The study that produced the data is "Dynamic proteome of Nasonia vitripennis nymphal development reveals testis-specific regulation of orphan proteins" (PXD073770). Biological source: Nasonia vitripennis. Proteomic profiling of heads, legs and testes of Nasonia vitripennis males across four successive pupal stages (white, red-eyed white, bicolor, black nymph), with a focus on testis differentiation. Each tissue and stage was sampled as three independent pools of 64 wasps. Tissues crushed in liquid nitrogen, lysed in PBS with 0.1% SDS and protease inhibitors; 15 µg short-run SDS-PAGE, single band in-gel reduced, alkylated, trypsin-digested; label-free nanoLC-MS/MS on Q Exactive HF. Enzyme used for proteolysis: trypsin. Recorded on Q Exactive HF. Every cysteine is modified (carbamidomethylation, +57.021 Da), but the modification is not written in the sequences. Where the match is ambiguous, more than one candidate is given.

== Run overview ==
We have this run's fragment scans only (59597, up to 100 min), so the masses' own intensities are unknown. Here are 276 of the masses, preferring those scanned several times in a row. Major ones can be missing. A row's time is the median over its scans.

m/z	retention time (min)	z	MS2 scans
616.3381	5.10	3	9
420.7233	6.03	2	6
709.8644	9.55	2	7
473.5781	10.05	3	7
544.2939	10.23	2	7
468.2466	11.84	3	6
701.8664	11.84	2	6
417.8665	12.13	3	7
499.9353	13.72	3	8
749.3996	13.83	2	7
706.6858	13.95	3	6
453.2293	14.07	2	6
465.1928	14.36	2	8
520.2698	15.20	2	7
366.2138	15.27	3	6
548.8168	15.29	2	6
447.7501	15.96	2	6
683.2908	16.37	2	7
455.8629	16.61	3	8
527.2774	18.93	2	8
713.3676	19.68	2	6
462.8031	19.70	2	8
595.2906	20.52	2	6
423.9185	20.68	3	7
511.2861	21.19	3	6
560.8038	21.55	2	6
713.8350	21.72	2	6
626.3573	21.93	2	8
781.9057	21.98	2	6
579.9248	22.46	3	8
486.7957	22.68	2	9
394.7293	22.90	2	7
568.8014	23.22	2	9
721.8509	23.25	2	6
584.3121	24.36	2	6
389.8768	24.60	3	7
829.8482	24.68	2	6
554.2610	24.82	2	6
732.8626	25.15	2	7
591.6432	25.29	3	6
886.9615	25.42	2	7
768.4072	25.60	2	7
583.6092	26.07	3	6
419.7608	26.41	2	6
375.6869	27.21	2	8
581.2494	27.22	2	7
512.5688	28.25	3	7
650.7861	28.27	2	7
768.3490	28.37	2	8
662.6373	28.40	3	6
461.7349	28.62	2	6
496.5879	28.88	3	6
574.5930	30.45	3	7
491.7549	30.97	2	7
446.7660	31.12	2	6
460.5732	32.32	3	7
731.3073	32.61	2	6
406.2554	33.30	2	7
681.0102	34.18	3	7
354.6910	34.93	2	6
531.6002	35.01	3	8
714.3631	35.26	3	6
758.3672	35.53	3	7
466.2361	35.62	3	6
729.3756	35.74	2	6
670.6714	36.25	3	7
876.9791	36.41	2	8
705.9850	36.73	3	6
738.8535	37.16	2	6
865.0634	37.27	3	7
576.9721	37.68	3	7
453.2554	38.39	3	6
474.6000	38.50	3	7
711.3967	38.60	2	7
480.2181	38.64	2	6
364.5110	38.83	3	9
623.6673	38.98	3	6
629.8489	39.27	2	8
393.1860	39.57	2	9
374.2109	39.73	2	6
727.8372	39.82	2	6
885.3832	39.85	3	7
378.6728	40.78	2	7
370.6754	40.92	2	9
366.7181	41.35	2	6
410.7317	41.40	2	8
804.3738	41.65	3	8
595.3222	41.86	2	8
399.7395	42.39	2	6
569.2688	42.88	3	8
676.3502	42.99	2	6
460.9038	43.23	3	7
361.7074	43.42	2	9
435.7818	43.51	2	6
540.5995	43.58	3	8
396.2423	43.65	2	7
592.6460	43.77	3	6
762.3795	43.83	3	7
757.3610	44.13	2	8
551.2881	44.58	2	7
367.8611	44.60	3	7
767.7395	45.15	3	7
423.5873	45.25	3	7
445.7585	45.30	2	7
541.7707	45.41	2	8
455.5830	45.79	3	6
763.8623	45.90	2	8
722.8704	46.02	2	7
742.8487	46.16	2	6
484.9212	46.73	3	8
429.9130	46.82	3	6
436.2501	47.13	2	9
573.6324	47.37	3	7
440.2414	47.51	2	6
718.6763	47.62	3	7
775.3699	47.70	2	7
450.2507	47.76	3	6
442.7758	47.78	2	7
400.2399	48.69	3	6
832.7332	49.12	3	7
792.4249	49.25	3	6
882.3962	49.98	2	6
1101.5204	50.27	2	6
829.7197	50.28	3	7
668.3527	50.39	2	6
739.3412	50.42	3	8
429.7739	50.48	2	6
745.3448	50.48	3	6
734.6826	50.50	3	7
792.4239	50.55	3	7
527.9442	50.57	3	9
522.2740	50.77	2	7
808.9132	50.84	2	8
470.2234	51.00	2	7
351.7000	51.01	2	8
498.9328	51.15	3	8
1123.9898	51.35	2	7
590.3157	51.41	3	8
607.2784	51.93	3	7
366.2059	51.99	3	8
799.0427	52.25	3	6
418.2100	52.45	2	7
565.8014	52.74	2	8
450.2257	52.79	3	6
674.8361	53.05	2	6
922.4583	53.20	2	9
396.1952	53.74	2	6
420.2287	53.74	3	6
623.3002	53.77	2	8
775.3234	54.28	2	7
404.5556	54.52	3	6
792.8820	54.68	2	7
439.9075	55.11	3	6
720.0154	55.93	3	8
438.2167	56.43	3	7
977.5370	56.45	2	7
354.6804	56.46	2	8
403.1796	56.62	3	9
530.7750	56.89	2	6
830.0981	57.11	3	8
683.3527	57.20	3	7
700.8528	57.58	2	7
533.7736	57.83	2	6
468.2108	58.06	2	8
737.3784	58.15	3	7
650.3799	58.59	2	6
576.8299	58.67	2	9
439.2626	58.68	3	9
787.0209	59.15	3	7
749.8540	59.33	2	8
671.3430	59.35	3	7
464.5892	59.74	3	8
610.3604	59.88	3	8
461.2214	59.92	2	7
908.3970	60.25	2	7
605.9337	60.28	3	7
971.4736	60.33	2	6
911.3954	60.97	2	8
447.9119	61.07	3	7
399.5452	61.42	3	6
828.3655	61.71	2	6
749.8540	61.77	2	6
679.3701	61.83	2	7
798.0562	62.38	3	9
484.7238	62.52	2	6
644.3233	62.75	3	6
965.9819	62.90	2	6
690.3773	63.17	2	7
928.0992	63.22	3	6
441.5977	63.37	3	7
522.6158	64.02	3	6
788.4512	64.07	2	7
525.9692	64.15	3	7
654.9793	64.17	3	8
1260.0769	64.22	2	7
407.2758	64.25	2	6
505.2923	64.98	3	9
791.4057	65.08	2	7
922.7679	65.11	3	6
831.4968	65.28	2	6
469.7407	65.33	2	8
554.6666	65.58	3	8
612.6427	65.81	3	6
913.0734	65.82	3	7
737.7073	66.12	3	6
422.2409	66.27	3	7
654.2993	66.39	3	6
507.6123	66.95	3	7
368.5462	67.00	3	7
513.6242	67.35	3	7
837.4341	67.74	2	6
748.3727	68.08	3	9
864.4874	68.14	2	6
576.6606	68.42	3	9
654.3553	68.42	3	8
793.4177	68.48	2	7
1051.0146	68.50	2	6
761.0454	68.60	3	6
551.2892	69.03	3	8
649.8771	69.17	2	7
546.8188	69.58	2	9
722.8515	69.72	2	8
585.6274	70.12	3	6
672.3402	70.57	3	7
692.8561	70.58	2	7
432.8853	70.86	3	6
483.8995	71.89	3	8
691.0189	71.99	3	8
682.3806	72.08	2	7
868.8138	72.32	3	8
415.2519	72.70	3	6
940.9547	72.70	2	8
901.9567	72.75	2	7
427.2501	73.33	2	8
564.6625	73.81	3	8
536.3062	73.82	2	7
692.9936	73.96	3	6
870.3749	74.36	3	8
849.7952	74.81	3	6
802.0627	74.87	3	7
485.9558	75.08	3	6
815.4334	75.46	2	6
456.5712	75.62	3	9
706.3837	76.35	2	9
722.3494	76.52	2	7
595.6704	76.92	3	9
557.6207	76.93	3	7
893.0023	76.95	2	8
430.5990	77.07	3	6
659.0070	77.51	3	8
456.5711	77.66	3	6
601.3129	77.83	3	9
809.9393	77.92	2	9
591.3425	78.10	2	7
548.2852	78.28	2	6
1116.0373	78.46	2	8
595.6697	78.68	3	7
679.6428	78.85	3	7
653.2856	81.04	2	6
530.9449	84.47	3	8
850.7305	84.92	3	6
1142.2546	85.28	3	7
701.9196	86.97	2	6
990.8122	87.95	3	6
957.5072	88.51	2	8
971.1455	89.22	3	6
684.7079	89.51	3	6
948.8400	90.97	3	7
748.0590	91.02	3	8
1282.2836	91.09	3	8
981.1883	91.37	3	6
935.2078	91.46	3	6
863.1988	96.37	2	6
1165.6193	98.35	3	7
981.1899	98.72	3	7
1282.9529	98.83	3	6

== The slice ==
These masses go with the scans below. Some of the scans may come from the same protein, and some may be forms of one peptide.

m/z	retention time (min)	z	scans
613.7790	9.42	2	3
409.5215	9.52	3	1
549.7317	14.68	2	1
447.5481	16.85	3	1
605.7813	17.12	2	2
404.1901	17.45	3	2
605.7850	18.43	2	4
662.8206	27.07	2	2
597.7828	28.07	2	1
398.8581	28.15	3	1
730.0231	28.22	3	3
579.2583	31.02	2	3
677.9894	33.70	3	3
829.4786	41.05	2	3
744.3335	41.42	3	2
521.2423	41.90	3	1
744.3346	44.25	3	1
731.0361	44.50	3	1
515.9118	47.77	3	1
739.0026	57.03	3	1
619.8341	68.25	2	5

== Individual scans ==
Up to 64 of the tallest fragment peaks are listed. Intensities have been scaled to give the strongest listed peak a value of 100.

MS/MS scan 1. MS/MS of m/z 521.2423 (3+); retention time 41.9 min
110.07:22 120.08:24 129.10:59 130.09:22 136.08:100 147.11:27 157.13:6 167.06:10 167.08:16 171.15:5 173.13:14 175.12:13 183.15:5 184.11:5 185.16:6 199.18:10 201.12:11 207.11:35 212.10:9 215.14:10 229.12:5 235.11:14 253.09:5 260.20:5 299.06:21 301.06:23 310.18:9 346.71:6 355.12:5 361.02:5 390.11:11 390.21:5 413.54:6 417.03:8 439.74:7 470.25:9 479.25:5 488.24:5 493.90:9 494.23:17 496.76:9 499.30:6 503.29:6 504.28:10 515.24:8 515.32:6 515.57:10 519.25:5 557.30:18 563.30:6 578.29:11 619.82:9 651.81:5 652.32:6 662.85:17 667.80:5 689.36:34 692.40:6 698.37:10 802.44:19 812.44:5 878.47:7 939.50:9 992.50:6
Possible peptides:
#1 QMM(+15.99)YNGELRFEK, probability 95%
From: Inosine-5'-monophosphate dehydrogenase (A0A7M7T9R4)
Fragment annotation: 120.08 imm(F) | 129.10 y(1)-H2O+ | 130.09 y(1)-NH3+ | 136.08 imm(Y) | 147.11 y(1)+ | 346.71 y(5)++ | 390.11 b(3)-NH3+ | 439.74 y(7)++ | 488.24 y(8)-NH3++ | 496.76 y(8)++ | 515.24 p-H2O+++ | 515.57 p-NH3+++ | 578.29 y(9)++ | 651.81 y(10)++ | 692.40 y(5)+ | 878.47 y(7)+ | 992.50 y(8)+
Probably co-isolated: YASINAHLGIEQSR [z=3] - 175.12 y(1)+ | 235.11 b(2)+ | 390.21 y(3)+ | 519.25 y(4)+ | 689.36 y(6)+ | 802.44 y(7)+ | 939.50 y(8)+

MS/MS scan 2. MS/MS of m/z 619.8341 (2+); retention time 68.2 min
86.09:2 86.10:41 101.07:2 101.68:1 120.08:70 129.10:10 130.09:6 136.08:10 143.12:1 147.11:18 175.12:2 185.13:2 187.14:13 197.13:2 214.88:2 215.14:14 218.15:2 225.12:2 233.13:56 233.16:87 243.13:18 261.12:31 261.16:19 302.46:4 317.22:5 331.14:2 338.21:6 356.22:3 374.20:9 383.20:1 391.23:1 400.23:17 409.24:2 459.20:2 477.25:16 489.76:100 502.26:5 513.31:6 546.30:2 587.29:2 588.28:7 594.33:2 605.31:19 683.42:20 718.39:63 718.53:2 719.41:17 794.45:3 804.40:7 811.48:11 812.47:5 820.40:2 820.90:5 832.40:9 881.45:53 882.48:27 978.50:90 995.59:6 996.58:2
Possible peptides:
#1 FLPYLQCGIK, probability 99%
From: Inosine-5'-monophosphate dehydrogenase (A0A7M7T9R4)
Fragment annotation: 86.10 imm(L/I) | 101.07 imm(Q) | 120.08 imm(F) | 129.10 y(1)-H2O+ | 130.09 y(1)-NH3+ | 136.08 imm(Y) | 147.11 y(1)+ | 233.13 internal PY-CO | 233.16 a(2)+ | 261.12 internal PY | 261.16 b(2)+ | 317.22 y(3)+ | 331.14 internal CGI | 374.20 internal LPY | 459.20 internal LQCG | 477.25 y(4)+ | 489.76 y(8)++ | 546.30 y(9)++ | 588.28 y(5)-NH3+ | 605.31 y(5)+ | 718.39 y(6)+ | 881.45 y(7)+ | 978.50 y(8)+
Probably co-isolated: ELLAQGLLPQR [z=2] - 175.12 y(1)+ | 243.13 b(2)+ | 356.22 b(3)+ | 400.23 y(3)+ | 513.31 y(4)+ | 683.42 y(6)+ | 811.48 y(7)+

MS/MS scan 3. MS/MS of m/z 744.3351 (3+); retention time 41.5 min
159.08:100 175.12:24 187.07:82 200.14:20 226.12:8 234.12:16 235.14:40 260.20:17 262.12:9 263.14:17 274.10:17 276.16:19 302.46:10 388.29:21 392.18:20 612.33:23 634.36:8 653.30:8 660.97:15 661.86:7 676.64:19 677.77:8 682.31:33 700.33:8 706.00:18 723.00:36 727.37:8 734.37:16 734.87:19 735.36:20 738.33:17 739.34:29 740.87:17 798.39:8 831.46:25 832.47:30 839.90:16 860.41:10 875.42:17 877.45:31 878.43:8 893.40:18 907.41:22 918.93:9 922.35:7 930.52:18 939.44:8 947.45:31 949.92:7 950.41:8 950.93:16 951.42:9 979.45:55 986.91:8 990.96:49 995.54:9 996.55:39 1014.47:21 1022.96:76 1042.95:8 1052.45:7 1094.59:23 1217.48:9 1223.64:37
Possible peptides:
#1 DASGSAM(+15.99)DRYFHNEMDKLK, probability 99%
From: Inosine-5'-monophosphate dehydrogenase (A0A7M7T9R4)
Fragment annotation: 159.08 a(2)+ | 187.07 b(2)+ | 260.20 y(2)+ | 274.10 b(3)+ | 388.29 y(3)+ | 634.36 y(5)+ | 653.30 y(16)+++ | 677.77 b(12)++ | 682.31 y(17)+++ | 723.00 p-CH4SO+++ | 738.33 p-H2O+++ | 740.87 y(11)++ | 798.39 y(12)++ | 860.41 y(7)-NH3+ | 875.42 y(14)-CH4SO++ | 877.45 y(7)+ | 907.41 y(14)++ | 922.35 b(16)++ | 947.45 y(16)-CH4SO++ | 950.93 y(15)++ | 979.45 y(16)++ | 990.96 y(17)-CH4SO++ | 1022.96 y(17)++ | 1042.95 b(18)++ | 1217.48 b(11)+

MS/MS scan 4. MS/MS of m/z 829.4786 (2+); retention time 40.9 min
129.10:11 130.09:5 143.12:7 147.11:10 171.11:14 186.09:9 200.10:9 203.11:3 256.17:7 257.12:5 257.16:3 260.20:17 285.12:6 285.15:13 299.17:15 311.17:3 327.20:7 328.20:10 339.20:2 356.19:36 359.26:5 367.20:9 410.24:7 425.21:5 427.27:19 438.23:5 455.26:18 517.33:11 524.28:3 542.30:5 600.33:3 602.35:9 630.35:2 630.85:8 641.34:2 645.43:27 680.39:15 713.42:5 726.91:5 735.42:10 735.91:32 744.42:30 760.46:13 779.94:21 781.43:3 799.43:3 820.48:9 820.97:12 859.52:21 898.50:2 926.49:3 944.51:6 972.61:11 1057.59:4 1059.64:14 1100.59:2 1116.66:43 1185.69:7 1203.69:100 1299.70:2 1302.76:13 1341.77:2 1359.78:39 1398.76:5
Possible peptides:
#1 VAQGVSGSIVDKGTVLK, probability 99%
From: Inosine-5'-monophosphate dehydrogenase (A0A7M7T9R4)
Fragment annotation: 129.10 y(1)-H2O+ | 130.09 y(1)-NH3+ | 143.12 a(2)+ | 147.11 y(1)+ | 171.11 b(2)+ | 186.09 internal QG | 200.10 internal AQ | 257.12 internal AQG | 260.20 y(2)+ | 285.15 internal QGV | 299.17 b(3)+ | 328.20 a(4)+ | 356.19 b(4)+ | 359.26 y(3)+ | 427.27 a(5)+ | 438.23 b(5)-NH3+ | 455.26 b(5)+ | 517.33 y(5)+ | 524.28 b(6)-H2O+ | 542.30 b(6)+ | 602.35 y(12)++ | 641.34 b(14)-H2O++ | 645.43 y(6)+ | 680.39 y(14)++ | 735.42 y(15)-H2O++ | 735.91 y(15)-NH3++ | 744.42 y(15)++ | 760.46 y(7)+ | 779.94 y(16)++ | 799.43 b(9)+ | 820.48 p-H2O++ | 820.97 p-H2O++ 13C | 859.52 y(8)+ | 898.50 b(10)+ | 972.61 y(9)+ | 1059.64 y(10)+ | 1116.66 y(11)+ | 1185.69 y(12)-H2O+ | 1203.69 y(12)+ | 1299.70 b(14)+ | 1302.76 y(13)+ | 1341.77 y(14)-H2O+ | 1359.78 y(14)+ | 1398.76 b(15)+

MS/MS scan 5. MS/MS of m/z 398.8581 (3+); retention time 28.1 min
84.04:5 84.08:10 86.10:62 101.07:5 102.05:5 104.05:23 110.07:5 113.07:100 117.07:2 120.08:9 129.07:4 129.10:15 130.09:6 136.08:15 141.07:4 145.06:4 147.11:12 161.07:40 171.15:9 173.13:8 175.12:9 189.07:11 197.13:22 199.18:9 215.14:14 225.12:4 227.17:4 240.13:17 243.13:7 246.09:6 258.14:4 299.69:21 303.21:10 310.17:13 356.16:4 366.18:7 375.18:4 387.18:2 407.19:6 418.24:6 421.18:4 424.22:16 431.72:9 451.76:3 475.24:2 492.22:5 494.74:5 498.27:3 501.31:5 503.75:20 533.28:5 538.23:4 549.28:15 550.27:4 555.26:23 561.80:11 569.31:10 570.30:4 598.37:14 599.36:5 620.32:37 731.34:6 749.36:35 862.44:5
Possible peptides:
#1 GMGSIEAMDRK, probability 99%
From: Inosine-5'-monophosphate dehydrogenase (A0A7M7T9R4)
Fragment annotation: 84.04 imm(E-H2O) | 84.08 imm(K-NH3) | 86.10 imm(L/I) | 102.05 imm(E) | 104.05 imm(M) | 117.07 internal GS-CO | 129.10 y(1)-H2O+ | 130.09 y(1)-NH3+ | 145.06 internal GS | 147.11 y(1)+ | 161.07 a(2)+ | 189.07 b(2)+ | 215.14 internal IE-CO | 225.12 internal IE-H2O | 240.13 internal GSI-H2O | 243.13 internal IE | 246.09 b(3)+ | 258.14 internal GSI | 303.21 y(2)+ | 366.18 y(6)-H2O++ | 375.18 y(6)++ | 387.18 internal GSIE | 418.24 y(3)+ | 431.72 y(7)++ | 475.24 y(8)++ | 494.74 y(9)-H2O++ | 503.75 y(9)++ | 549.28 y(4)+ | 620.32 y(5)+ | 731.34 y(6)-H2O+ | 749.36 y(6)+ | 862.44 y(7)+

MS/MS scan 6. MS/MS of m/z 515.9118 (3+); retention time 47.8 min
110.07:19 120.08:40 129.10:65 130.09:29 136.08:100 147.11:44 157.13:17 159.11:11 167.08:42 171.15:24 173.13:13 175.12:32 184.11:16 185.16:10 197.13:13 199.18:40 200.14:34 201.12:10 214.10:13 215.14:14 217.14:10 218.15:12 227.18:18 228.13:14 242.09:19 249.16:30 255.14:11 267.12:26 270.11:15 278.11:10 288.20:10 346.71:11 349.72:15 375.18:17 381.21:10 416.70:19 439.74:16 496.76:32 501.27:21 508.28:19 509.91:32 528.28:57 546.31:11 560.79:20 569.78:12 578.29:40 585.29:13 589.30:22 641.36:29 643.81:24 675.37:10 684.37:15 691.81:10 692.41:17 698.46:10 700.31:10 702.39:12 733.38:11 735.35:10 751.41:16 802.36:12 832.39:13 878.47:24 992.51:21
Against scan 1, this peptide measures about 15.99 Da lighter. The peaks in common include that scan's y(1)+, y(5)+, y(5)++, y(7)+, y(7)++, y(8)+, y(8)++ and y(9)++. Moved by the same mass, divided by the ion's charge: scan 1's y(10)++ to 643.81.
Possible peptides:
#1 QMMYNGELRFEK, probability 99%
From: Inosine-5'-monophosphate dehydrogenase (A0A7M7T9R4)
Fragment annotation: 120.08 imm(F) | 129.10 y(1)-H2O+ | 130.09 y(1)-NH3+ | 136.08 imm(Y) | 147.11 y(1)+ | 242.09 b(2)-H2O+ | 346.71 y(5)++ | 439.74 y(7)++ | 496.76 y(8)++ | 509.91 p-H2O+++ | 546.31 internal ELRF | 569.78 y(9)-NH3++ | 578.29 y(9)++ | 643.81 y(10)++ | 692.41 y(5)+ | 700.31 b(11)++ | 878.47 y(7)+ | 992.51 y(8)+

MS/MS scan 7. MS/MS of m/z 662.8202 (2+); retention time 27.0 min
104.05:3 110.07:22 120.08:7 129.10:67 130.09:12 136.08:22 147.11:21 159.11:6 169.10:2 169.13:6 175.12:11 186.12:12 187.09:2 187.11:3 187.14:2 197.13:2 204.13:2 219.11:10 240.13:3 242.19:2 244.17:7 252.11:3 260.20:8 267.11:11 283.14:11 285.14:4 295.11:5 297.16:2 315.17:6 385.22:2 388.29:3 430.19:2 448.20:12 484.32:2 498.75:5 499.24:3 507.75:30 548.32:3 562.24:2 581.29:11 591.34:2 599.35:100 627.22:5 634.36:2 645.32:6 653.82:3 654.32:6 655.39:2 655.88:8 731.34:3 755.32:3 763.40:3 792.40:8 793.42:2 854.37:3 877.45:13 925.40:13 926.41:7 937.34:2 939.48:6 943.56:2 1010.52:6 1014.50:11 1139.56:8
Against scan 3, this peptide measures about 906.36 Da lighter. The peaks in common include that scan's y(2)+, y(3)+, y(5)+ and y(7)+.
Possible peptides:
#1 YFHNEMDKLK, probability 99%
From: Inosine-5'-monophosphate dehydrogenase (A0A7M7T9R4)
Fragment annotation: 104.05 imm(M) | 110.07 imm(H) | 120.08 imm(F) | 129.10 y(1)-H2O+ | 130.09 y(1)-NH3+ | 136.08 imm(Y) | 147.11 y(1)+ | 242.19 y(2)-H2O+ | 260.20 y(2)+ | 283.14 a(2)+ | 388.29 y(3)+ | 430.19 b(3)-H2O+ | 448.20 b(3)+ | 498.75 y(8)-H2O++ | 499.24 y(8)-NH3++ | 507.75 y(8)++ | 562.24 b(4)+ | 581.29 y(9)++ | 634.36 y(5)+ | 763.40 y(6)+ | 877.45 y(7)+ | 937.34 b(7)+ | 1014.50 y(8)+

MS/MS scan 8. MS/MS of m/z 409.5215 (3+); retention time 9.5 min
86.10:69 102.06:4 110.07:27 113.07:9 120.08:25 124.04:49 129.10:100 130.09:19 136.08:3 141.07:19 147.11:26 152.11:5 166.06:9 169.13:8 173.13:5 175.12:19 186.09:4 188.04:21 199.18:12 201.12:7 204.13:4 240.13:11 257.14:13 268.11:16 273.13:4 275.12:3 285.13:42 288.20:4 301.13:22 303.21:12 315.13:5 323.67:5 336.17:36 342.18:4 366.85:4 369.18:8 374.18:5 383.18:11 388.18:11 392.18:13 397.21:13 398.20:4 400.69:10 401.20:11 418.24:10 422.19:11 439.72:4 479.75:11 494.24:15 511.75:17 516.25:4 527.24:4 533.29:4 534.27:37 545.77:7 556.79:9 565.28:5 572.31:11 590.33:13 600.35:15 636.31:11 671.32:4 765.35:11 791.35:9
Compared with scan 5, this peptide measures about 31.99 Da heavier. The peaks in common include that scan's y(1)+, y(2)+ and y(3)+.
Possible peptides:
#1 GM(+15.99)GSIEAM(+15.99)DRK, probability 99%
From: Inosine-5'-monophosphate dehydrogenase (A0A7M7T9R4)
Fragment annotation: 86.10 imm(L/I) | 102.06 imm(E) | 129.10 y(1)-H2O+ | 130.09 y(1)-NH3+ | 141.07 b(2)-CH4SO+ | 147.11 y(1)+ | 152.11 y(2)++ | 303.21 y(2)+ | 374.18 y(6)-H2O++ | 383.18 y(6)++ | 388.18 p-CH4SO+++ | 398.20 b(5)-CH4SO+ | 401.20 internal SIEA | 418.24 y(3)+ | 439.72 y(7)++ | 479.75 y(9)-CH4SO++ | 511.75 y(9)++ | 565.28 y(4)+ | 572.31 y(5)-CH4SO+ | 636.31 y(5)+ | 765.35 y(6)+

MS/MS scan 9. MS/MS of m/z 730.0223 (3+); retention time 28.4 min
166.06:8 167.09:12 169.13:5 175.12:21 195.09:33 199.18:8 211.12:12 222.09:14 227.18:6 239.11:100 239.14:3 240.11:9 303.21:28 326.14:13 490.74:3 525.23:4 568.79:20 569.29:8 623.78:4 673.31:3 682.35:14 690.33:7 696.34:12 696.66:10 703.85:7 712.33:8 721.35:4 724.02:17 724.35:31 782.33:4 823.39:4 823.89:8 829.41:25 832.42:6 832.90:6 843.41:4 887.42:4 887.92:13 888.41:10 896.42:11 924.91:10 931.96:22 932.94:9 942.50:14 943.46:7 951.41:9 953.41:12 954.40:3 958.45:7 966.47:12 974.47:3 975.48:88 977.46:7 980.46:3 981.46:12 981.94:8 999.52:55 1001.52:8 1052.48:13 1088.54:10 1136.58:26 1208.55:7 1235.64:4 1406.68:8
Possible peptides:
#1 THSAQQEGNVHGLFSYEKR, probability 99%
From: Inosine-5'-monophosphate dehydrogenase (A0A7M7T9R4)
Fragment annotation: 167.09 internal HG-CO | 175.12 y(1)+ | 195.09 internal HG | 211.12 a(2)+ | 239.11 b(2)+ | 240.11 b(2)+ 13C | 303.21 y(2)+ | 326.14 b(3)+ | 525.23 b(5)+ | 568.79 y(9)++ | 623.78 b(12)++ | 682.35 y(5)+ | 696.34 y(18)+++ | 703.85 y(12)++ | 724.02 p-H2O+++ | 724.35 p-NH3+++ | 782.33 b(7)+ | 823.89 y(14)-NH3++ | 829.41 y(6)+ | 832.42 y(14)++ | 887.92 y(15)-NH3++ | 931.96 y(16)++ | 942.50 y(7)+ | 953.41 b(9)+ | 966.47 y(17)-H2O++ | 975.48 y(17)++ | 999.52 y(8)+ | 1052.48 b(10)+ | 1136.58 y(9)+ | 1235.64 y(10)+

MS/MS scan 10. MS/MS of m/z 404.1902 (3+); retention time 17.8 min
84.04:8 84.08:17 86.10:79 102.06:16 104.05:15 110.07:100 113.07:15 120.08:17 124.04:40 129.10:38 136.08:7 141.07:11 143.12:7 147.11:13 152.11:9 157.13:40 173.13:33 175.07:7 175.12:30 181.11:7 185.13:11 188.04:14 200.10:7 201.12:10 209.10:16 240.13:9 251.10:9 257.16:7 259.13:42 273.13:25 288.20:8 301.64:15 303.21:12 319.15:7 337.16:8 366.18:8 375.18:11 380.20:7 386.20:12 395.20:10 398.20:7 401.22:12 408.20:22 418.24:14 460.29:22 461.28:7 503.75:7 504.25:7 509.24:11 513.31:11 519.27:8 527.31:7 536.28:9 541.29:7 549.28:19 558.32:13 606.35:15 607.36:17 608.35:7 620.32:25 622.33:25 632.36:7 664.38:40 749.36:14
Against scan 8, the neutral mass is about 15.99 Da lighter. Recurring here: that scan's y(1)+, y(2)+, y(2)++ and y(3)+. Shifted by that mass, divided by the ion's charge: that scan's y(4)+ to 549.28, y(5)+ to 620.32, y(6)+ to 749.36, y(6)++ to 375.18, y(9)++ to 503.75.
Possible peptides:
#1 GM(+15.99)GSIEAMDRK, probability 99%
From: Inosine-5'-monophosphate dehydrogenase (A0A7M7T9R4)
Fragment annotation: 84.04 imm(E-H2O) | 84.08 imm(K-NH3) | 86.10 imm(L/I) | 102.06 imm(E) | 104.05 imm(M) | 129.10 y(1)-H2O+ | 141.07 b(2)-CH4SO+ | 147.11 y(1)+ | 152.11 y(2)++ | 303.21 y(2)+ | 366.18 y(6)-H2O++ | 375.18 y(6)++ | 398.20 b(5)-CH4SO+ | 418.24 y(3)+ | 503.75 y(9)++ | 504.25 y(9)++ 13C | 549.28 y(4)+ | 620.32 y(5)+ | 749.36 y(6)+
Probably co-isolated: HAQAHGFSVVR [z=3] - 175.12 y(1)+ | 209.10 b(2)+ | 337.16 b(3)+ | 408.20 b(4)+ | 460.29 y(4)+ | 607.36 y(5)+ | 664.38 y(6)+

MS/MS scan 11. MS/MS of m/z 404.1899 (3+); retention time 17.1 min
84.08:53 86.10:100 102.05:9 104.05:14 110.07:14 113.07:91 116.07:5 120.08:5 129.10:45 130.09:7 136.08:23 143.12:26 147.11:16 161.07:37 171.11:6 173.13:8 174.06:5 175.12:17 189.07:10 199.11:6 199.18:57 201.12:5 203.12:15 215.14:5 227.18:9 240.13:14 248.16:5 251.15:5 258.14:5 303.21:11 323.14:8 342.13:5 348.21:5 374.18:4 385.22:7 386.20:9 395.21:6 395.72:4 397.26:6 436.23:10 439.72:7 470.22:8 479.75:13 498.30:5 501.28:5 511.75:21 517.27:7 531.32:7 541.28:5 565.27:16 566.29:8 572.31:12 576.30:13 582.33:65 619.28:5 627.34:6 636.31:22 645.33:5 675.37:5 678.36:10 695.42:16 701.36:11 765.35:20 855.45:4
Compared with scan 8, this peptide measures about 15.99 Da lighter. Recurring here: that scan's y(1)+, y(2)+, y(4)+, y(5)+, y(6)+, y(7)++ and y(9)++.
Possible peptides:
#1 GMGSIEAM(+15.99)DRK, probability 99%
From: Inosine-5'-monophosphate dehydrogenase (A0A7M7T9R4)
Fragment annotation: 84.08 imm(K-NH3) | 86.10 imm(L/I) | 102.05 imm(E) | 104.05 imm(M) | 129.10 y(1)-H2O+ | 130.09 y(1)-NH3+ | 147.11 y(1)+ | 161.07 a(2)+ | 189.07 b(2)+ | 240.13 internal GSI-H2O | 258.14 internal GSI | 303.21 y(2)+ | 374.18 y(6)-H2O++ | 439.72 y(7)++ | 479.75 y(9)-CH4SO++ | 501.28 y(4)-CH4SO+ | 511.75 y(9)++ | 565.27 y(4)+ | 572.31 y(5)-CH4SO+ | 636.31 y(5)+ | 701.36 y(6)-CH4SO+ | 765.35 y(6)+

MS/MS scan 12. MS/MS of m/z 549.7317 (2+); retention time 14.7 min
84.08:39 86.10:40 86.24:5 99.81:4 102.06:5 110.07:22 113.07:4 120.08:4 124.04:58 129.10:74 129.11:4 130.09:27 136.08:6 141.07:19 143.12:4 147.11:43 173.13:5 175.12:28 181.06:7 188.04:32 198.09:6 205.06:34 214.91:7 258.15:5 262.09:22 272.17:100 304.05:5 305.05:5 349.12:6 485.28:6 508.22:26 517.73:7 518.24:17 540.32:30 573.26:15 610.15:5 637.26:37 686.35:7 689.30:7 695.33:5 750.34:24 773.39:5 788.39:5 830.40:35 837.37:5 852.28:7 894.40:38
Relative to scan 8, the neutral mass is about 128.09 Da lighter. Shifted by that mass: scan 8's y(2)+ to 175.12 (y(1)+ here), y(5)+ to 508.22 (y(4)+ here), y(6)+ to 637.26 (y(5)+ here).
Possible peptides:
#1 GM(+15.99)GSIEAM(+15.99)DR, probability 99%
From: Inosine-5'-monophosphate dehydrogenase (A0A7M7T9R4)
Fragment annotation: 86.10 imm(L/I) | 102.06 imm(E) | 129.11 imm(R) | 141.07 b(2)-CH4SO+ | 175.12 y(1)+ | 205.06 b(2)+ | 258.15 internal GSI | 262.09 b(3)+ | 349.12 b(4)+ | 508.22 y(4)+ | 517.73 p-CH4SO++ | 573.26 y(5)-CH4SO+ | 637.26 y(5)+ | 750.34 y(6)+ | 830.40 y(8)-CH4SO+ | 837.37 y(7)+ | 894.40 y(8)+

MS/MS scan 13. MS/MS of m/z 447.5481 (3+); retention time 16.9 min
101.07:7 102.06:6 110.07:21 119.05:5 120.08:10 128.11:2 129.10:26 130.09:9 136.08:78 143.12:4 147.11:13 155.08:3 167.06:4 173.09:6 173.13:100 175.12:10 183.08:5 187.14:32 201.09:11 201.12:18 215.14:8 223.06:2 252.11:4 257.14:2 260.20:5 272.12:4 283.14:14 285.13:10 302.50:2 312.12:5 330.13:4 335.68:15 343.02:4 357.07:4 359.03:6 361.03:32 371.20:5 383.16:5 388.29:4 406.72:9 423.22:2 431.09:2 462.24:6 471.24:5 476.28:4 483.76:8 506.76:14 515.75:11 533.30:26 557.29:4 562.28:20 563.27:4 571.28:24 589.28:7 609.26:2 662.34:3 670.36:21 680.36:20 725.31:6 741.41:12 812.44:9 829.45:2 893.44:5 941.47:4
Compared with scan 7, the neutral mass is about 16.00 Da heavier. The peaks in common include scan 7's y(1)+, y(2)+ and y(3)+. Shifted by that mass, divided by the ion's charge: scan 7's y(7)+ to 893.44, y(8)++ to 515.75, y(9)++ to 589.28.
Possible peptides:
#1 YFHNEM(+15.99)DKLK, probability 99%
From: Inosine-5'-monophosphate dehydrogenase (A0A7M7T9R4)
Fragment annotation: 102.06 imm(E) | 110.07 imm(H) | 120.08 imm(F) | 129.10 y(1)-H2O+ | 130.09 y(1)-NH3+ | 136.08 imm(Y) | 147.11 y(1)+ | 260.20 y(2)+ | 283.14 a(2)+ | 388.29 y(3)+ | 483.76 y(8)-CH4SO++ | 515.75 y(8)++ | 557.29 y(9)-CH4SO++ | 589.28 y(9)++ | 893.44 y(7)+

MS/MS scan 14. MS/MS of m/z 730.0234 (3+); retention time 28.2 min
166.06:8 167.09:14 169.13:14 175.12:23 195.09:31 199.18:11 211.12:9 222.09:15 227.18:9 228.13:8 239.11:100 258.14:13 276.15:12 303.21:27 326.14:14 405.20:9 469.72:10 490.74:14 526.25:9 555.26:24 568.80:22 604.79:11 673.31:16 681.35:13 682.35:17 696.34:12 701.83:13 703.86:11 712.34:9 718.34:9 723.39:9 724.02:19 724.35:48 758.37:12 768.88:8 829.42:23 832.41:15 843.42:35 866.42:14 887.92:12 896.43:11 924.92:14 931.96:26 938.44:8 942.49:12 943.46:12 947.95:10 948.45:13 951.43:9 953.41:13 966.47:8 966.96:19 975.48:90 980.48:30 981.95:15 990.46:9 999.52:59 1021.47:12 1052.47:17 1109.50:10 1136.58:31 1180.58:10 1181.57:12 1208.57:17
Possible peptides: unknown
Part of the spectrum fits: THSAQQEGNVHGLFSYEKR [z=3] - 175.12 y(1)+ | 239.11 b(2)+ | 303.21 y(2)+ | 326.14 b(3)+ | 682.35 y(5)+ | 829.42 y(6)+ | 953.41 b(9)+ | 999.52 y(8)+ | 1052.47 b(10)+ | 1136.58 y(9)+

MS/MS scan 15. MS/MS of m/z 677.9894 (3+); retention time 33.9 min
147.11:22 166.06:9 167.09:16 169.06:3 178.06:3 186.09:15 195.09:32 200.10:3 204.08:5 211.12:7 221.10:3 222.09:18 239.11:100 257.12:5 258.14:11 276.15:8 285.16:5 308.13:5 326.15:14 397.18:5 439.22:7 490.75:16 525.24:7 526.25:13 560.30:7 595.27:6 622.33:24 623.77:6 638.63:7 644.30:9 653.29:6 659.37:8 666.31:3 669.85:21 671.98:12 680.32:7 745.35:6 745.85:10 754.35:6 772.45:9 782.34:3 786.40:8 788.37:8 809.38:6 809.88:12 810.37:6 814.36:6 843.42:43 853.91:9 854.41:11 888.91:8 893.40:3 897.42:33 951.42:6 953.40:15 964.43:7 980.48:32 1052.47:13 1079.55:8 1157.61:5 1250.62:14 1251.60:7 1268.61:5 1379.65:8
Against scan 9, the neutral mass is about 156.10 Da lighter. The peaks in common include scan 9's b(2)+, b(3)+, b(5)+, b(7)+, b(9)+, b(10)+ and b(12)++. Shifted by that mass: scan 9's y(2)+ to 147.11 (y(1)+ here), y(5)+ to 526.25 (y(4)+ here), y(7)+ to 786.40 (y(6)+ here), y(8)+ to 843.42 (y(7)+ here), y(9)+ to 980.48 (y(8)+ here).
Possible peptides:
#1 THSAQQEGNVHGLFSYEK, probability 99%
From: Inosine-5'-monophosphate dehydrogenase (A0A7M7T9R4)
Fragment annotation: 147.11 y(1)+ | 167.09 internal HG-CO | 195.09 internal HG | 200.10 internal AQ | 211.12 a(2)+ | 221.10 b(2)-H2O+ | 239.11 b(2)+ | 257.12 internal QQ | 258.14 y(2)-H2O+ | 276.15 y(2)+ | 308.13 b(3)-H2O+ | 326.15 b(3)+ | 397.18 b(4)+ | 439.22 y(3)+ | 490.75 y(8)++ | 525.24 b(5)+ | 526.25 y(4)+ | 595.27 b(11)++ | 623.77 b(12)++ | 644.30 y(17)+++ | 653.29 b(6)+ | 671.98 p-H2O+++ | 680.32 b(13)++ | 745.35 b(14)-NH3++ | 745.85 y(13)-NH3++ | 754.35 y(13)++ | 782.34 b(7)+ | 786.40 y(6)+ | 788.37 b(15)-H2O++ | 809.38 y(14)-H2O++ | 809.88 y(14)-NH3++ | 843.42 y(7)+ | 853.91 y(15)++ | 854.41 y(15)++ 13C | 888.91 y(16)-NH3++ | 897.42 y(16)++ | 953.40 b(9)+ | 980.48 y(8)+ | 1052.47 b(10)+ | 1079.55 y(9)+ | 1250.62 y(11)+ | 1379.65 y(12)+

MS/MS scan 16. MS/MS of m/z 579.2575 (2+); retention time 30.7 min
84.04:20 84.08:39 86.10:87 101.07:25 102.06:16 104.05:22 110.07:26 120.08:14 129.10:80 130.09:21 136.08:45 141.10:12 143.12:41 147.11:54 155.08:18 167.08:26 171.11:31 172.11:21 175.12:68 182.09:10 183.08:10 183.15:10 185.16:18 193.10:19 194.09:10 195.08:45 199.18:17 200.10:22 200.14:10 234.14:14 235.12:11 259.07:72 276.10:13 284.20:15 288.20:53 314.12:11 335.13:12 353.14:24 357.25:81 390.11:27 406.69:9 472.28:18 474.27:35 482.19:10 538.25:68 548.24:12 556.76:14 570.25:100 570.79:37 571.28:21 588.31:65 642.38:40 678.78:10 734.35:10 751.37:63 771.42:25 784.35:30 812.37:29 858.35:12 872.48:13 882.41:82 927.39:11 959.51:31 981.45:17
Against scan 1, the neutral mass is about 404.20 Da lighter. Moved by the same mass: scan 1's y(5)+ to 288.20 (y(2)+ here), y(7)+ to 474.27 (y(4)+ here), y(8)+ to 588.31 (y(5)+ here).
Possible peptides:
#1 QM(+15.99)MYNGELR, probability 99%
From: Inosine-5'-monophosphate dehydrogenase (A0A7M7T9R4)
Fragment annotation: 84.04 imm(E-H2O) | 86.10 imm(L/I) | 101.07 a(1)+ | 102.06 imm(E) | 104.05 imm(M) | 136.08 imm(Y) | 175.12 y(1)+ | 259.07 b(2)-NH3+ | 276.10 b(2)+ | 288.20 y(2)+ | 335.13 internal YNG | 390.11 b(3)-NH3+ | 474.27 y(4)+ | 570.25 p-H2O++ | 571.28 y(5)-NH3+ | 588.31 y(5)+ | 734.35 y(6)-NH3+ | 751.37 y(6)+ | 882.41 y(7)+
Probably co-isolated: QASTEAVDPIK [z=2] - 147.11 y(1)+ | 200.10 b(2)+ | 357.25 y(3)+ | 472.28 y(4)+ | 642.38 y(6)+ | 771.42 y(7)+ | 872.48 y(8)+ | 959.51 y(9)+

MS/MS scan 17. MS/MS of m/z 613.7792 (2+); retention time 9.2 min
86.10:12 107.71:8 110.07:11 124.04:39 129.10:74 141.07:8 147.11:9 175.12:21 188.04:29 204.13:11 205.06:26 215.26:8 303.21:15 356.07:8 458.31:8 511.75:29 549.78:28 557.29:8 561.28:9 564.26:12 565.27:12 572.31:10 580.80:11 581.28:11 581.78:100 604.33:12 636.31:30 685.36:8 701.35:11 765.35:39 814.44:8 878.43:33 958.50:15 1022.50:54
Same neutral mass as scan 8, in a different charge state and at about the same time. The peaks in common include scan 8's y(1)+, y(2)+, y(4)+, y(5)+, y(6)+ and y(9)++.
Possible peptides:
#1 GM(+15.99)GSIEAM(+15.99)DRK, probability 99%
From: Inosine-5'-monophosphate dehydrogenase (A0A7M7T9R4)
Fragment annotation: 86.10 imm(L/I) | 129.10 y(1)-H2O+ | 141.07 b(2)-CH4SO+ | 147.11 y(1)+ | 205.06 b(2)+ | 303.21 y(2)+ | 511.75 y(9)++ | 565.27 y(4)+ | 572.31 y(5)-CH4SO+ | 581.78 p-CH4SO++ | 636.31 y(5)+ | 701.35 y(6)-CH4SO+ | 765.35 y(6)+ | 814.44 y(7)-CH4SO+ | 878.43 y(7)+ | 958.50 y(9)-CH4SO+ | 1022.50 y(9)+

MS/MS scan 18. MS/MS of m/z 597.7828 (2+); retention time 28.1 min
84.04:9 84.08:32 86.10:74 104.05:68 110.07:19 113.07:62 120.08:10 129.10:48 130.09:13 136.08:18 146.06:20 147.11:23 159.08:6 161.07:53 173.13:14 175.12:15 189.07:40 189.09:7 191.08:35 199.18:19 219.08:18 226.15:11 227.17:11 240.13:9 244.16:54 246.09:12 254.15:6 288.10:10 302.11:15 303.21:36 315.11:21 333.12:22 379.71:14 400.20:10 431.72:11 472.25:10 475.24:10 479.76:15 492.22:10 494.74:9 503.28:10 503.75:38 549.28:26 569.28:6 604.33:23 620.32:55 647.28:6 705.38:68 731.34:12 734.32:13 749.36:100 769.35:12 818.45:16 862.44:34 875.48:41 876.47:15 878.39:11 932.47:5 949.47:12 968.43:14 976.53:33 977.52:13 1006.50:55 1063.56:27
The same neutral mass as scan 5, at another charge and at about the same time. The peaks in common include that scan's y(2)+, y(4)+, y(5)+, y(6)+, y(7)+, y(7)++, y(8)++ and y(9)++.
Possible peptides:
#1 GMGSIEAMDRK, probability 99%
From: Inosine-5'-monophosphate dehydrogenase (A0A7M7T9R4)
Fragment annotation: 84.04 imm(E-H2O) | 84.08 imm(K-NH3) | 86.10 imm(L/I) | 104.05 imm(M) | 129.10 y(1)-H2O+ | 130.09 y(1)-NH3+ | 147.11 y(1)+ | 161.07 a(2)+ | 189.07 b(2)+ | 246.09 b(3)+ | 303.21 y(2)+ | 315.11 b(4)-H2O+ | 333.12 b(4)+ | 431.72 y(7)++ | 475.24 y(8)++ | 494.74 y(9)-H2O++ | 503.75 y(9)++ | 549.28 y(4)+ | 569.28 y(10)++ | 620.32 y(5)+ | 731.34 y(6)-H2O+ | 749.36 y(6)+ | 862.44 y(7)+ | 949.47 y(8)+ | 1006.50 y(9)+
Probably co-isolated: MSTGLTTSTAPK [z=2] - 219.08 b(2)+ | 244.16 y(2)+ | 503.28 y(5)+ | 604.33 y(6)+ | 705.38 y(7)+ | 818.45 y(8)+ | 875.48 y(9)+ | 976.53 y(10)+ | 1063.56 y(11)+

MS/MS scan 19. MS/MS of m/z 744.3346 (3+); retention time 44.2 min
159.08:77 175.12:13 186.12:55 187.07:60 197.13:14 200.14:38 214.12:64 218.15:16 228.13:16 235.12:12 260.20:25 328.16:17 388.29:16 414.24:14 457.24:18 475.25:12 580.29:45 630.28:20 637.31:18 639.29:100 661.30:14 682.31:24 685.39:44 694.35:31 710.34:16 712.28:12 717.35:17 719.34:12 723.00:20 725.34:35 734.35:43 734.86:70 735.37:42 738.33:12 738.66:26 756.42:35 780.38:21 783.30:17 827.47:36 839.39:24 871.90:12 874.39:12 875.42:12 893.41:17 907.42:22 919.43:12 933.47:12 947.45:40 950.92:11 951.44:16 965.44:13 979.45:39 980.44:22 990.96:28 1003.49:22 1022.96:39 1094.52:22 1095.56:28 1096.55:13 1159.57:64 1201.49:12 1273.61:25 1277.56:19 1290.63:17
The same precursor as scan 3, but 3 min later. A modification may sit on another residue here, which would move the fragments between the two sites. Recurring here: that scan's b(2)+, y(2)+, y(3)+, y(14)++, y(16)++, y(17)++ and y(17)+++.
Possible peptides:
#1 DASGSAMDRYFHNEM(+15.99)DKLK, probability 75%
#2 DASGSAM(+15.99)DRYFHNEMDKLK, probability 15%
Positional isomers that this scan does not fully resolve.
From: Inosine-5'-monophosphate dehydrogenase (A0A7M7T9R4)
Fragment annotation (first sequence): 159.08 a(2)+ | 187.07 b(2)+ | 260.20 y(2)+ | 388.29 y(3)+ | 580.29 y(9)-H2O++ | 682.31 y(17)+++ | 723.00 p-CH4SO+++ | 738.33 p-H2O+++ | 738.66 p-NH3+++ | 871.90 y(13)++ | 875.42 y(14)-CH4SO++ | 907.42 y(14)++ | 947.45 y(16)-CH4SO++ | 979.45 y(16)++ | 990.96 y(17)-CH4SO++ | 1022.96 y(17)++ | 1201.49 b(11)+

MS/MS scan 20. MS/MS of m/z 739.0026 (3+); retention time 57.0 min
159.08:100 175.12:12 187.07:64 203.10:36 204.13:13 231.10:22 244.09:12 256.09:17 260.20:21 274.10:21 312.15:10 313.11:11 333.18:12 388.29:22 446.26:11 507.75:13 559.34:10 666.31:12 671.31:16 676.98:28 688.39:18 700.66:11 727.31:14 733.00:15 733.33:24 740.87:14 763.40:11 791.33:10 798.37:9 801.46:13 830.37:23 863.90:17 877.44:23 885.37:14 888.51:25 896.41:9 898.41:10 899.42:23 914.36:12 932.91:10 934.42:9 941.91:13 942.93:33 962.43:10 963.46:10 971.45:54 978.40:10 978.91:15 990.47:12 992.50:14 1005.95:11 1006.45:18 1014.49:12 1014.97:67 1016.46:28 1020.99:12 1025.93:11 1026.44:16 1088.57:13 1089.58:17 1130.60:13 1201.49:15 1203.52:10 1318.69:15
Relative to scan 3, this peptide measures about 16.00 Da lighter. Shared peaks include scan 3's b(2)+, b(3)+, y(2)+, y(3)+, y(7)+ and y(11)++. Shifted by that mass, divided by the ion's charge: that scan's b(11)+ to 1201.49, b(16)++ to 914.36, y(14)++ to 899.42, y(15)++ to 942.93, y(16)++ to 971.45.
Possible peptides:
#1 DASGSAMDRYFHNEMDKLK, probability 99%
From: Inosine-5'-monophosphate dehydrogenase (A0A7M7T9R4)
Fragment annotation: 159.08 a(2)+ | 187.07 b(2)+ | 244.09 internal NE | 256.09 b(3)-H2O+ | 260.20 y(2)+ | 274.10 b(3)+ | 313.11 b(4)-H2O+ | 388.29 y(3)+ | 507.75 y(8)++ | 676.98 y(17)+++ | 700.66 y(18)+++ | 733.00 p-H2O+++ | 733.33 p-NH3+++ | 740.87 y(11)++ | 763.40 y(6)+ | 791.33 b(14)++ | 798.37 y(12)++ | 863.90 y(13)++ | 877.44 y(7)+ | 899.42 y(14)++ | 914.36 b(16)++ | 934.42 y(15)-NH3++ | 942.93 y(15)++ | 962.43 y(16)-H2O++ | 971.45 y(16)++ | 978.40 b(17)++ | 1005.95 y(17)-H2O++ | 1006.45 y(17)-NH3++ | 1014.49 y(8)+ | 1014.97 y(17)++ | 1025.93 b(18)-H2O++ | 1026.44 b(18)-NH3++ | 1201.49 b(11)+

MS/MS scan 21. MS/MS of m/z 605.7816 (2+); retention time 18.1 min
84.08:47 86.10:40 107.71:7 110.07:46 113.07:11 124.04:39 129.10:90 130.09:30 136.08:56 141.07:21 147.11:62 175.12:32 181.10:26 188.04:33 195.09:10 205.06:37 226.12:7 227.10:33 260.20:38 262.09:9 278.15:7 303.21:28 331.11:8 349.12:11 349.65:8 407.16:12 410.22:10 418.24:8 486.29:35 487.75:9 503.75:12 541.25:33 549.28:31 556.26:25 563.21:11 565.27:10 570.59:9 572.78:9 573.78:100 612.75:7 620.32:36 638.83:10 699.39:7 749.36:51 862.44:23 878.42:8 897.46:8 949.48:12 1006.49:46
Same neutral mass as scan 10, at another charge and at about the same time. Shared peaks include that scan's y(1)+, y(2)+, y(3)+, y(4)+, y(5)+, y(6)+ and y(9)++.
Possible peptides:
#1 GM(+15.99)GSIEAMDRK, probability 99%
From: Inosine-5'-monophosphate dehydrogenase (A0A7M7T9R4)
Fragment annotation: 84.08 imm(K-NH3) | 86.10 imm(L/I) | 129.10 y(1)-H2O+ | 130.09 y(1)-NH3+ | 141.07 b(2)-CH4SO+ | 147.11 y(1)+ | 205.06 b(2)+ | 262.09 b(3)+ | 303.21 y(2)+ | 331.11 b(4)-H2O+ | 349.12 b(4)+ | 418.24 y(3)+ | 503.75 y(9)++ | 549.28 y(4)+ | 573.78 p-CH4SO++ | 620.32 y(5)+ | 749.36 y(6)+ | 862.44 y(7)+ | 949.48 y(8)+ | 1006.49 y(9)+

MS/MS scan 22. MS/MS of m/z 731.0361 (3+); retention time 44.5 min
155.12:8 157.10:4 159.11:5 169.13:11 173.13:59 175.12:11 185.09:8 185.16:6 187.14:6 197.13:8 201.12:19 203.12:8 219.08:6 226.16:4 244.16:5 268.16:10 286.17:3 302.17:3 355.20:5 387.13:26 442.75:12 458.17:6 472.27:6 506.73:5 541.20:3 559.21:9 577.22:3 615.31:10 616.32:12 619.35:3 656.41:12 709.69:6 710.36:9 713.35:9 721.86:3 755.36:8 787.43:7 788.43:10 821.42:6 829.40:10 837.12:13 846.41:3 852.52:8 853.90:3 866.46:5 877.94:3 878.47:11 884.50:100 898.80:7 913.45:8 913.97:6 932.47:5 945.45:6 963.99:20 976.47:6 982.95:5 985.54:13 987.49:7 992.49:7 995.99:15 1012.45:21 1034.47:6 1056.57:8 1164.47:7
Possible peptides:
#1 SITALKQM(+15.99)M(+15.99)YNGELRFEK, probability 25%
#2 something else, probability 75%
From: Inosine-5'-monophosphate dehydrogenase (A0A7M7T9R4), if the peptide is right
Fragment annotation: 173.13 a(2)+ | 201.12 b(2)+ | 302.17 b(3)+ | 355.20 b(4)-H2O+ | 878.47 y(7)+ | 945.45 y(15)++ | 963.99 y(16)-CH4SO++ | 987.49 y(16)-NH3++ | 992.49 y(8)+ | 995.99 y(16)++

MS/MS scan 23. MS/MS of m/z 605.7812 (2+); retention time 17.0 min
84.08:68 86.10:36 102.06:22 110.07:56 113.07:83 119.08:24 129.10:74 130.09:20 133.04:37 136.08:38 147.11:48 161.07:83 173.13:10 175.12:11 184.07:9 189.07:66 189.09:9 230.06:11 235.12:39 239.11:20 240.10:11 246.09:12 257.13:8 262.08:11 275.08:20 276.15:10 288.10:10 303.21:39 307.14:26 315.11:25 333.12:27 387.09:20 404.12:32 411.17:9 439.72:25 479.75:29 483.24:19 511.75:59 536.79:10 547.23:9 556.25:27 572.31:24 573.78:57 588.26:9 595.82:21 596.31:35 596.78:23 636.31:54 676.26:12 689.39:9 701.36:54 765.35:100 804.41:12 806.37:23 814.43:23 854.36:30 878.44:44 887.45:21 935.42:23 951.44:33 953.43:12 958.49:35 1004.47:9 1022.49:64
The same neutral mass as scan 11, at another charge and at about the same time. Shared peaks include that scan's b(2)+, y(1)+, y(2)+, y(5)+, y(6)+, y(7)++ and y(9)++.
Possible peptides:
#1 GMGSIEAM(+15.99)DRK, probability 99%
From: Inosine-5'-monophosphate dehydrogenase (A0A7M7T9R4)
Fragment annotation: 84.08 imm(K-NH3) | 86.10 imm(L/I) | 102.06 imm(E) | 129.10 y(1)-H2O+ | 130.09 y(1)-NH3+ | 147.11 y(1)+ | 161.07 a(2)+ | 189.07 b(2)+ | 246.09 b(3)+ | 303.21 y(2)+ | 315.11 b(4)-H2O+ | 333.12 b(4)+ | 439.72 y(7)++ | 479.75 y(9)-CH4SO++ | 483.24 y(8)++ | 511.75 y(9)++ | 572.31 y(5)-CH4SO+ | 573.78 p-CH4SO++ | 596.78 p-H2O++ | 636.31 y(5)+ | 701.36 y(6)-CH4SO+ | 765.35 y(6)+ | 878.44 y(7)+ | 958.49 y(9)-CH4SO+ | 1004.47 y(9)-H2O+ | 1022.49 y(9)+

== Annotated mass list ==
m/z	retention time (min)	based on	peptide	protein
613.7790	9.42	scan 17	GM(+15.99)GSIEAM(+15.99)DRK	Inosine-5'-monophosphate dehydrogenase (A0A7M7T9R4)
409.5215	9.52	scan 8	GM(+15.99)GSIEAM(+15.99)DRK	Inosine-5'-monophosphate dehydrogenase (A0A7M7T9R4)
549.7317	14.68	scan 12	GM(+15.99)GSIEAM(+15.99)DR	Inosine-5'-monophosphate dehydrogenase (A0A7M7T9R4)
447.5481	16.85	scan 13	YFHNEM(+15.99)DKLK	Inosine-5'-monophosphate dehydrogenase (A0A7M7T9R4)
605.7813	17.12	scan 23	GMGSIEAM(+15.99)DRK	Inosine-5'-monophosphate dehydrogenase (A0A7M7T9R4)
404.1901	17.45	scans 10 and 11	GM(+15.99)GSIEAMDRK	Inosine-5'-monophosphate dehydrogenase (A0A7M7T9R4)
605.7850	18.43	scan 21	GM(+15.99)GSIEAMDRK	Inosine-5'-monophosphate dehydrogenase (A0A7M7T9R4)
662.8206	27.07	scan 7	YFHNEMDKLK	Inosine-5'-monophosphate dehydrogenase (A0A7M7T9R4)
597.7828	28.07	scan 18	GMGSIEAMDRK	Inosine-5'-monophosphate dehydrogenase (A0A7M7T9R4)
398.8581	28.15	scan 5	GMGSIEAMDRK	Inosine-5'-monophosphate dehydrogenase (A0A7M7T9R4)
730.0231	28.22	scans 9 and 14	THSAQQEGNVHGLFSYEKR	Inosine-5'-monophosphate dehydrogenase (A0A7M7T9R4)
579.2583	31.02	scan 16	QM(+15.99)MYNGELR	Inosine-5'-monophosphate dehydrogenase (A0A7M7T9R4)
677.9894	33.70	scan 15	THSAQQEGNVHGLFSYEK	Inosine-5'-monophosphate dehydrogenase (A0A7M7T9R4)
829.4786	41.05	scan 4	VAQGVSGSIVDKGTVLK	Inosine-5'-monophosphate dehydrogenase (A0A7M7T9R4)
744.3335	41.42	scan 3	DASGSAM(+15.99)DRYFHNEMDKLK	Inosine-5'-monophosphate dehydrogenase (A0A7M7T9R4)
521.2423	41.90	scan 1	QMM(+15.99)YNGELRFEK	Inosine-5'-monophosphate dehydrogenase (A0A7M7T9R4)
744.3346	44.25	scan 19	DASGSAMDRYFHNEM(+15.99)DKLK (site uncertain)	Inosine-5'-monophosphate dehydrogenase (A0A7M7T9R4)
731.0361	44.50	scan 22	SITALKQM(+15.99)M(+15.99)YNGELRFEK (only a guess)	Inosine-5'-monophosphate dehydrogenase (A0A7M7T9R4), if the peptide is right
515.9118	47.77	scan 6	QMMYNGELRFEK	Inosine-5'-monophosphate dehydrogenase (A0A7M7T9R4)
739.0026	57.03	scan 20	DASGSAMDRYFHNEMDKLK	Inosine-5'-monophosphate dehydrogenase (A0A7M7T9R4)
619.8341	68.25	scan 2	FLPYLQCGIK	Inosine-5'-monophosphate dehydrogenase (A0A7M7T9R4)

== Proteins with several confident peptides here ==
- Scans 1, 2, 3, 4, 5, 6, 7, 8, 9, 10, 11, 12, 13, 15, 16, 17, 18, 19, 20, 21 and 23: 10 peptides of Inosine-5'-monophosphate dehydrogenase (A0A7M7T9R4). These scans cover residues 419-475, 491-502 and 504-522 of its 524 residues. Scan 22 may belong here too.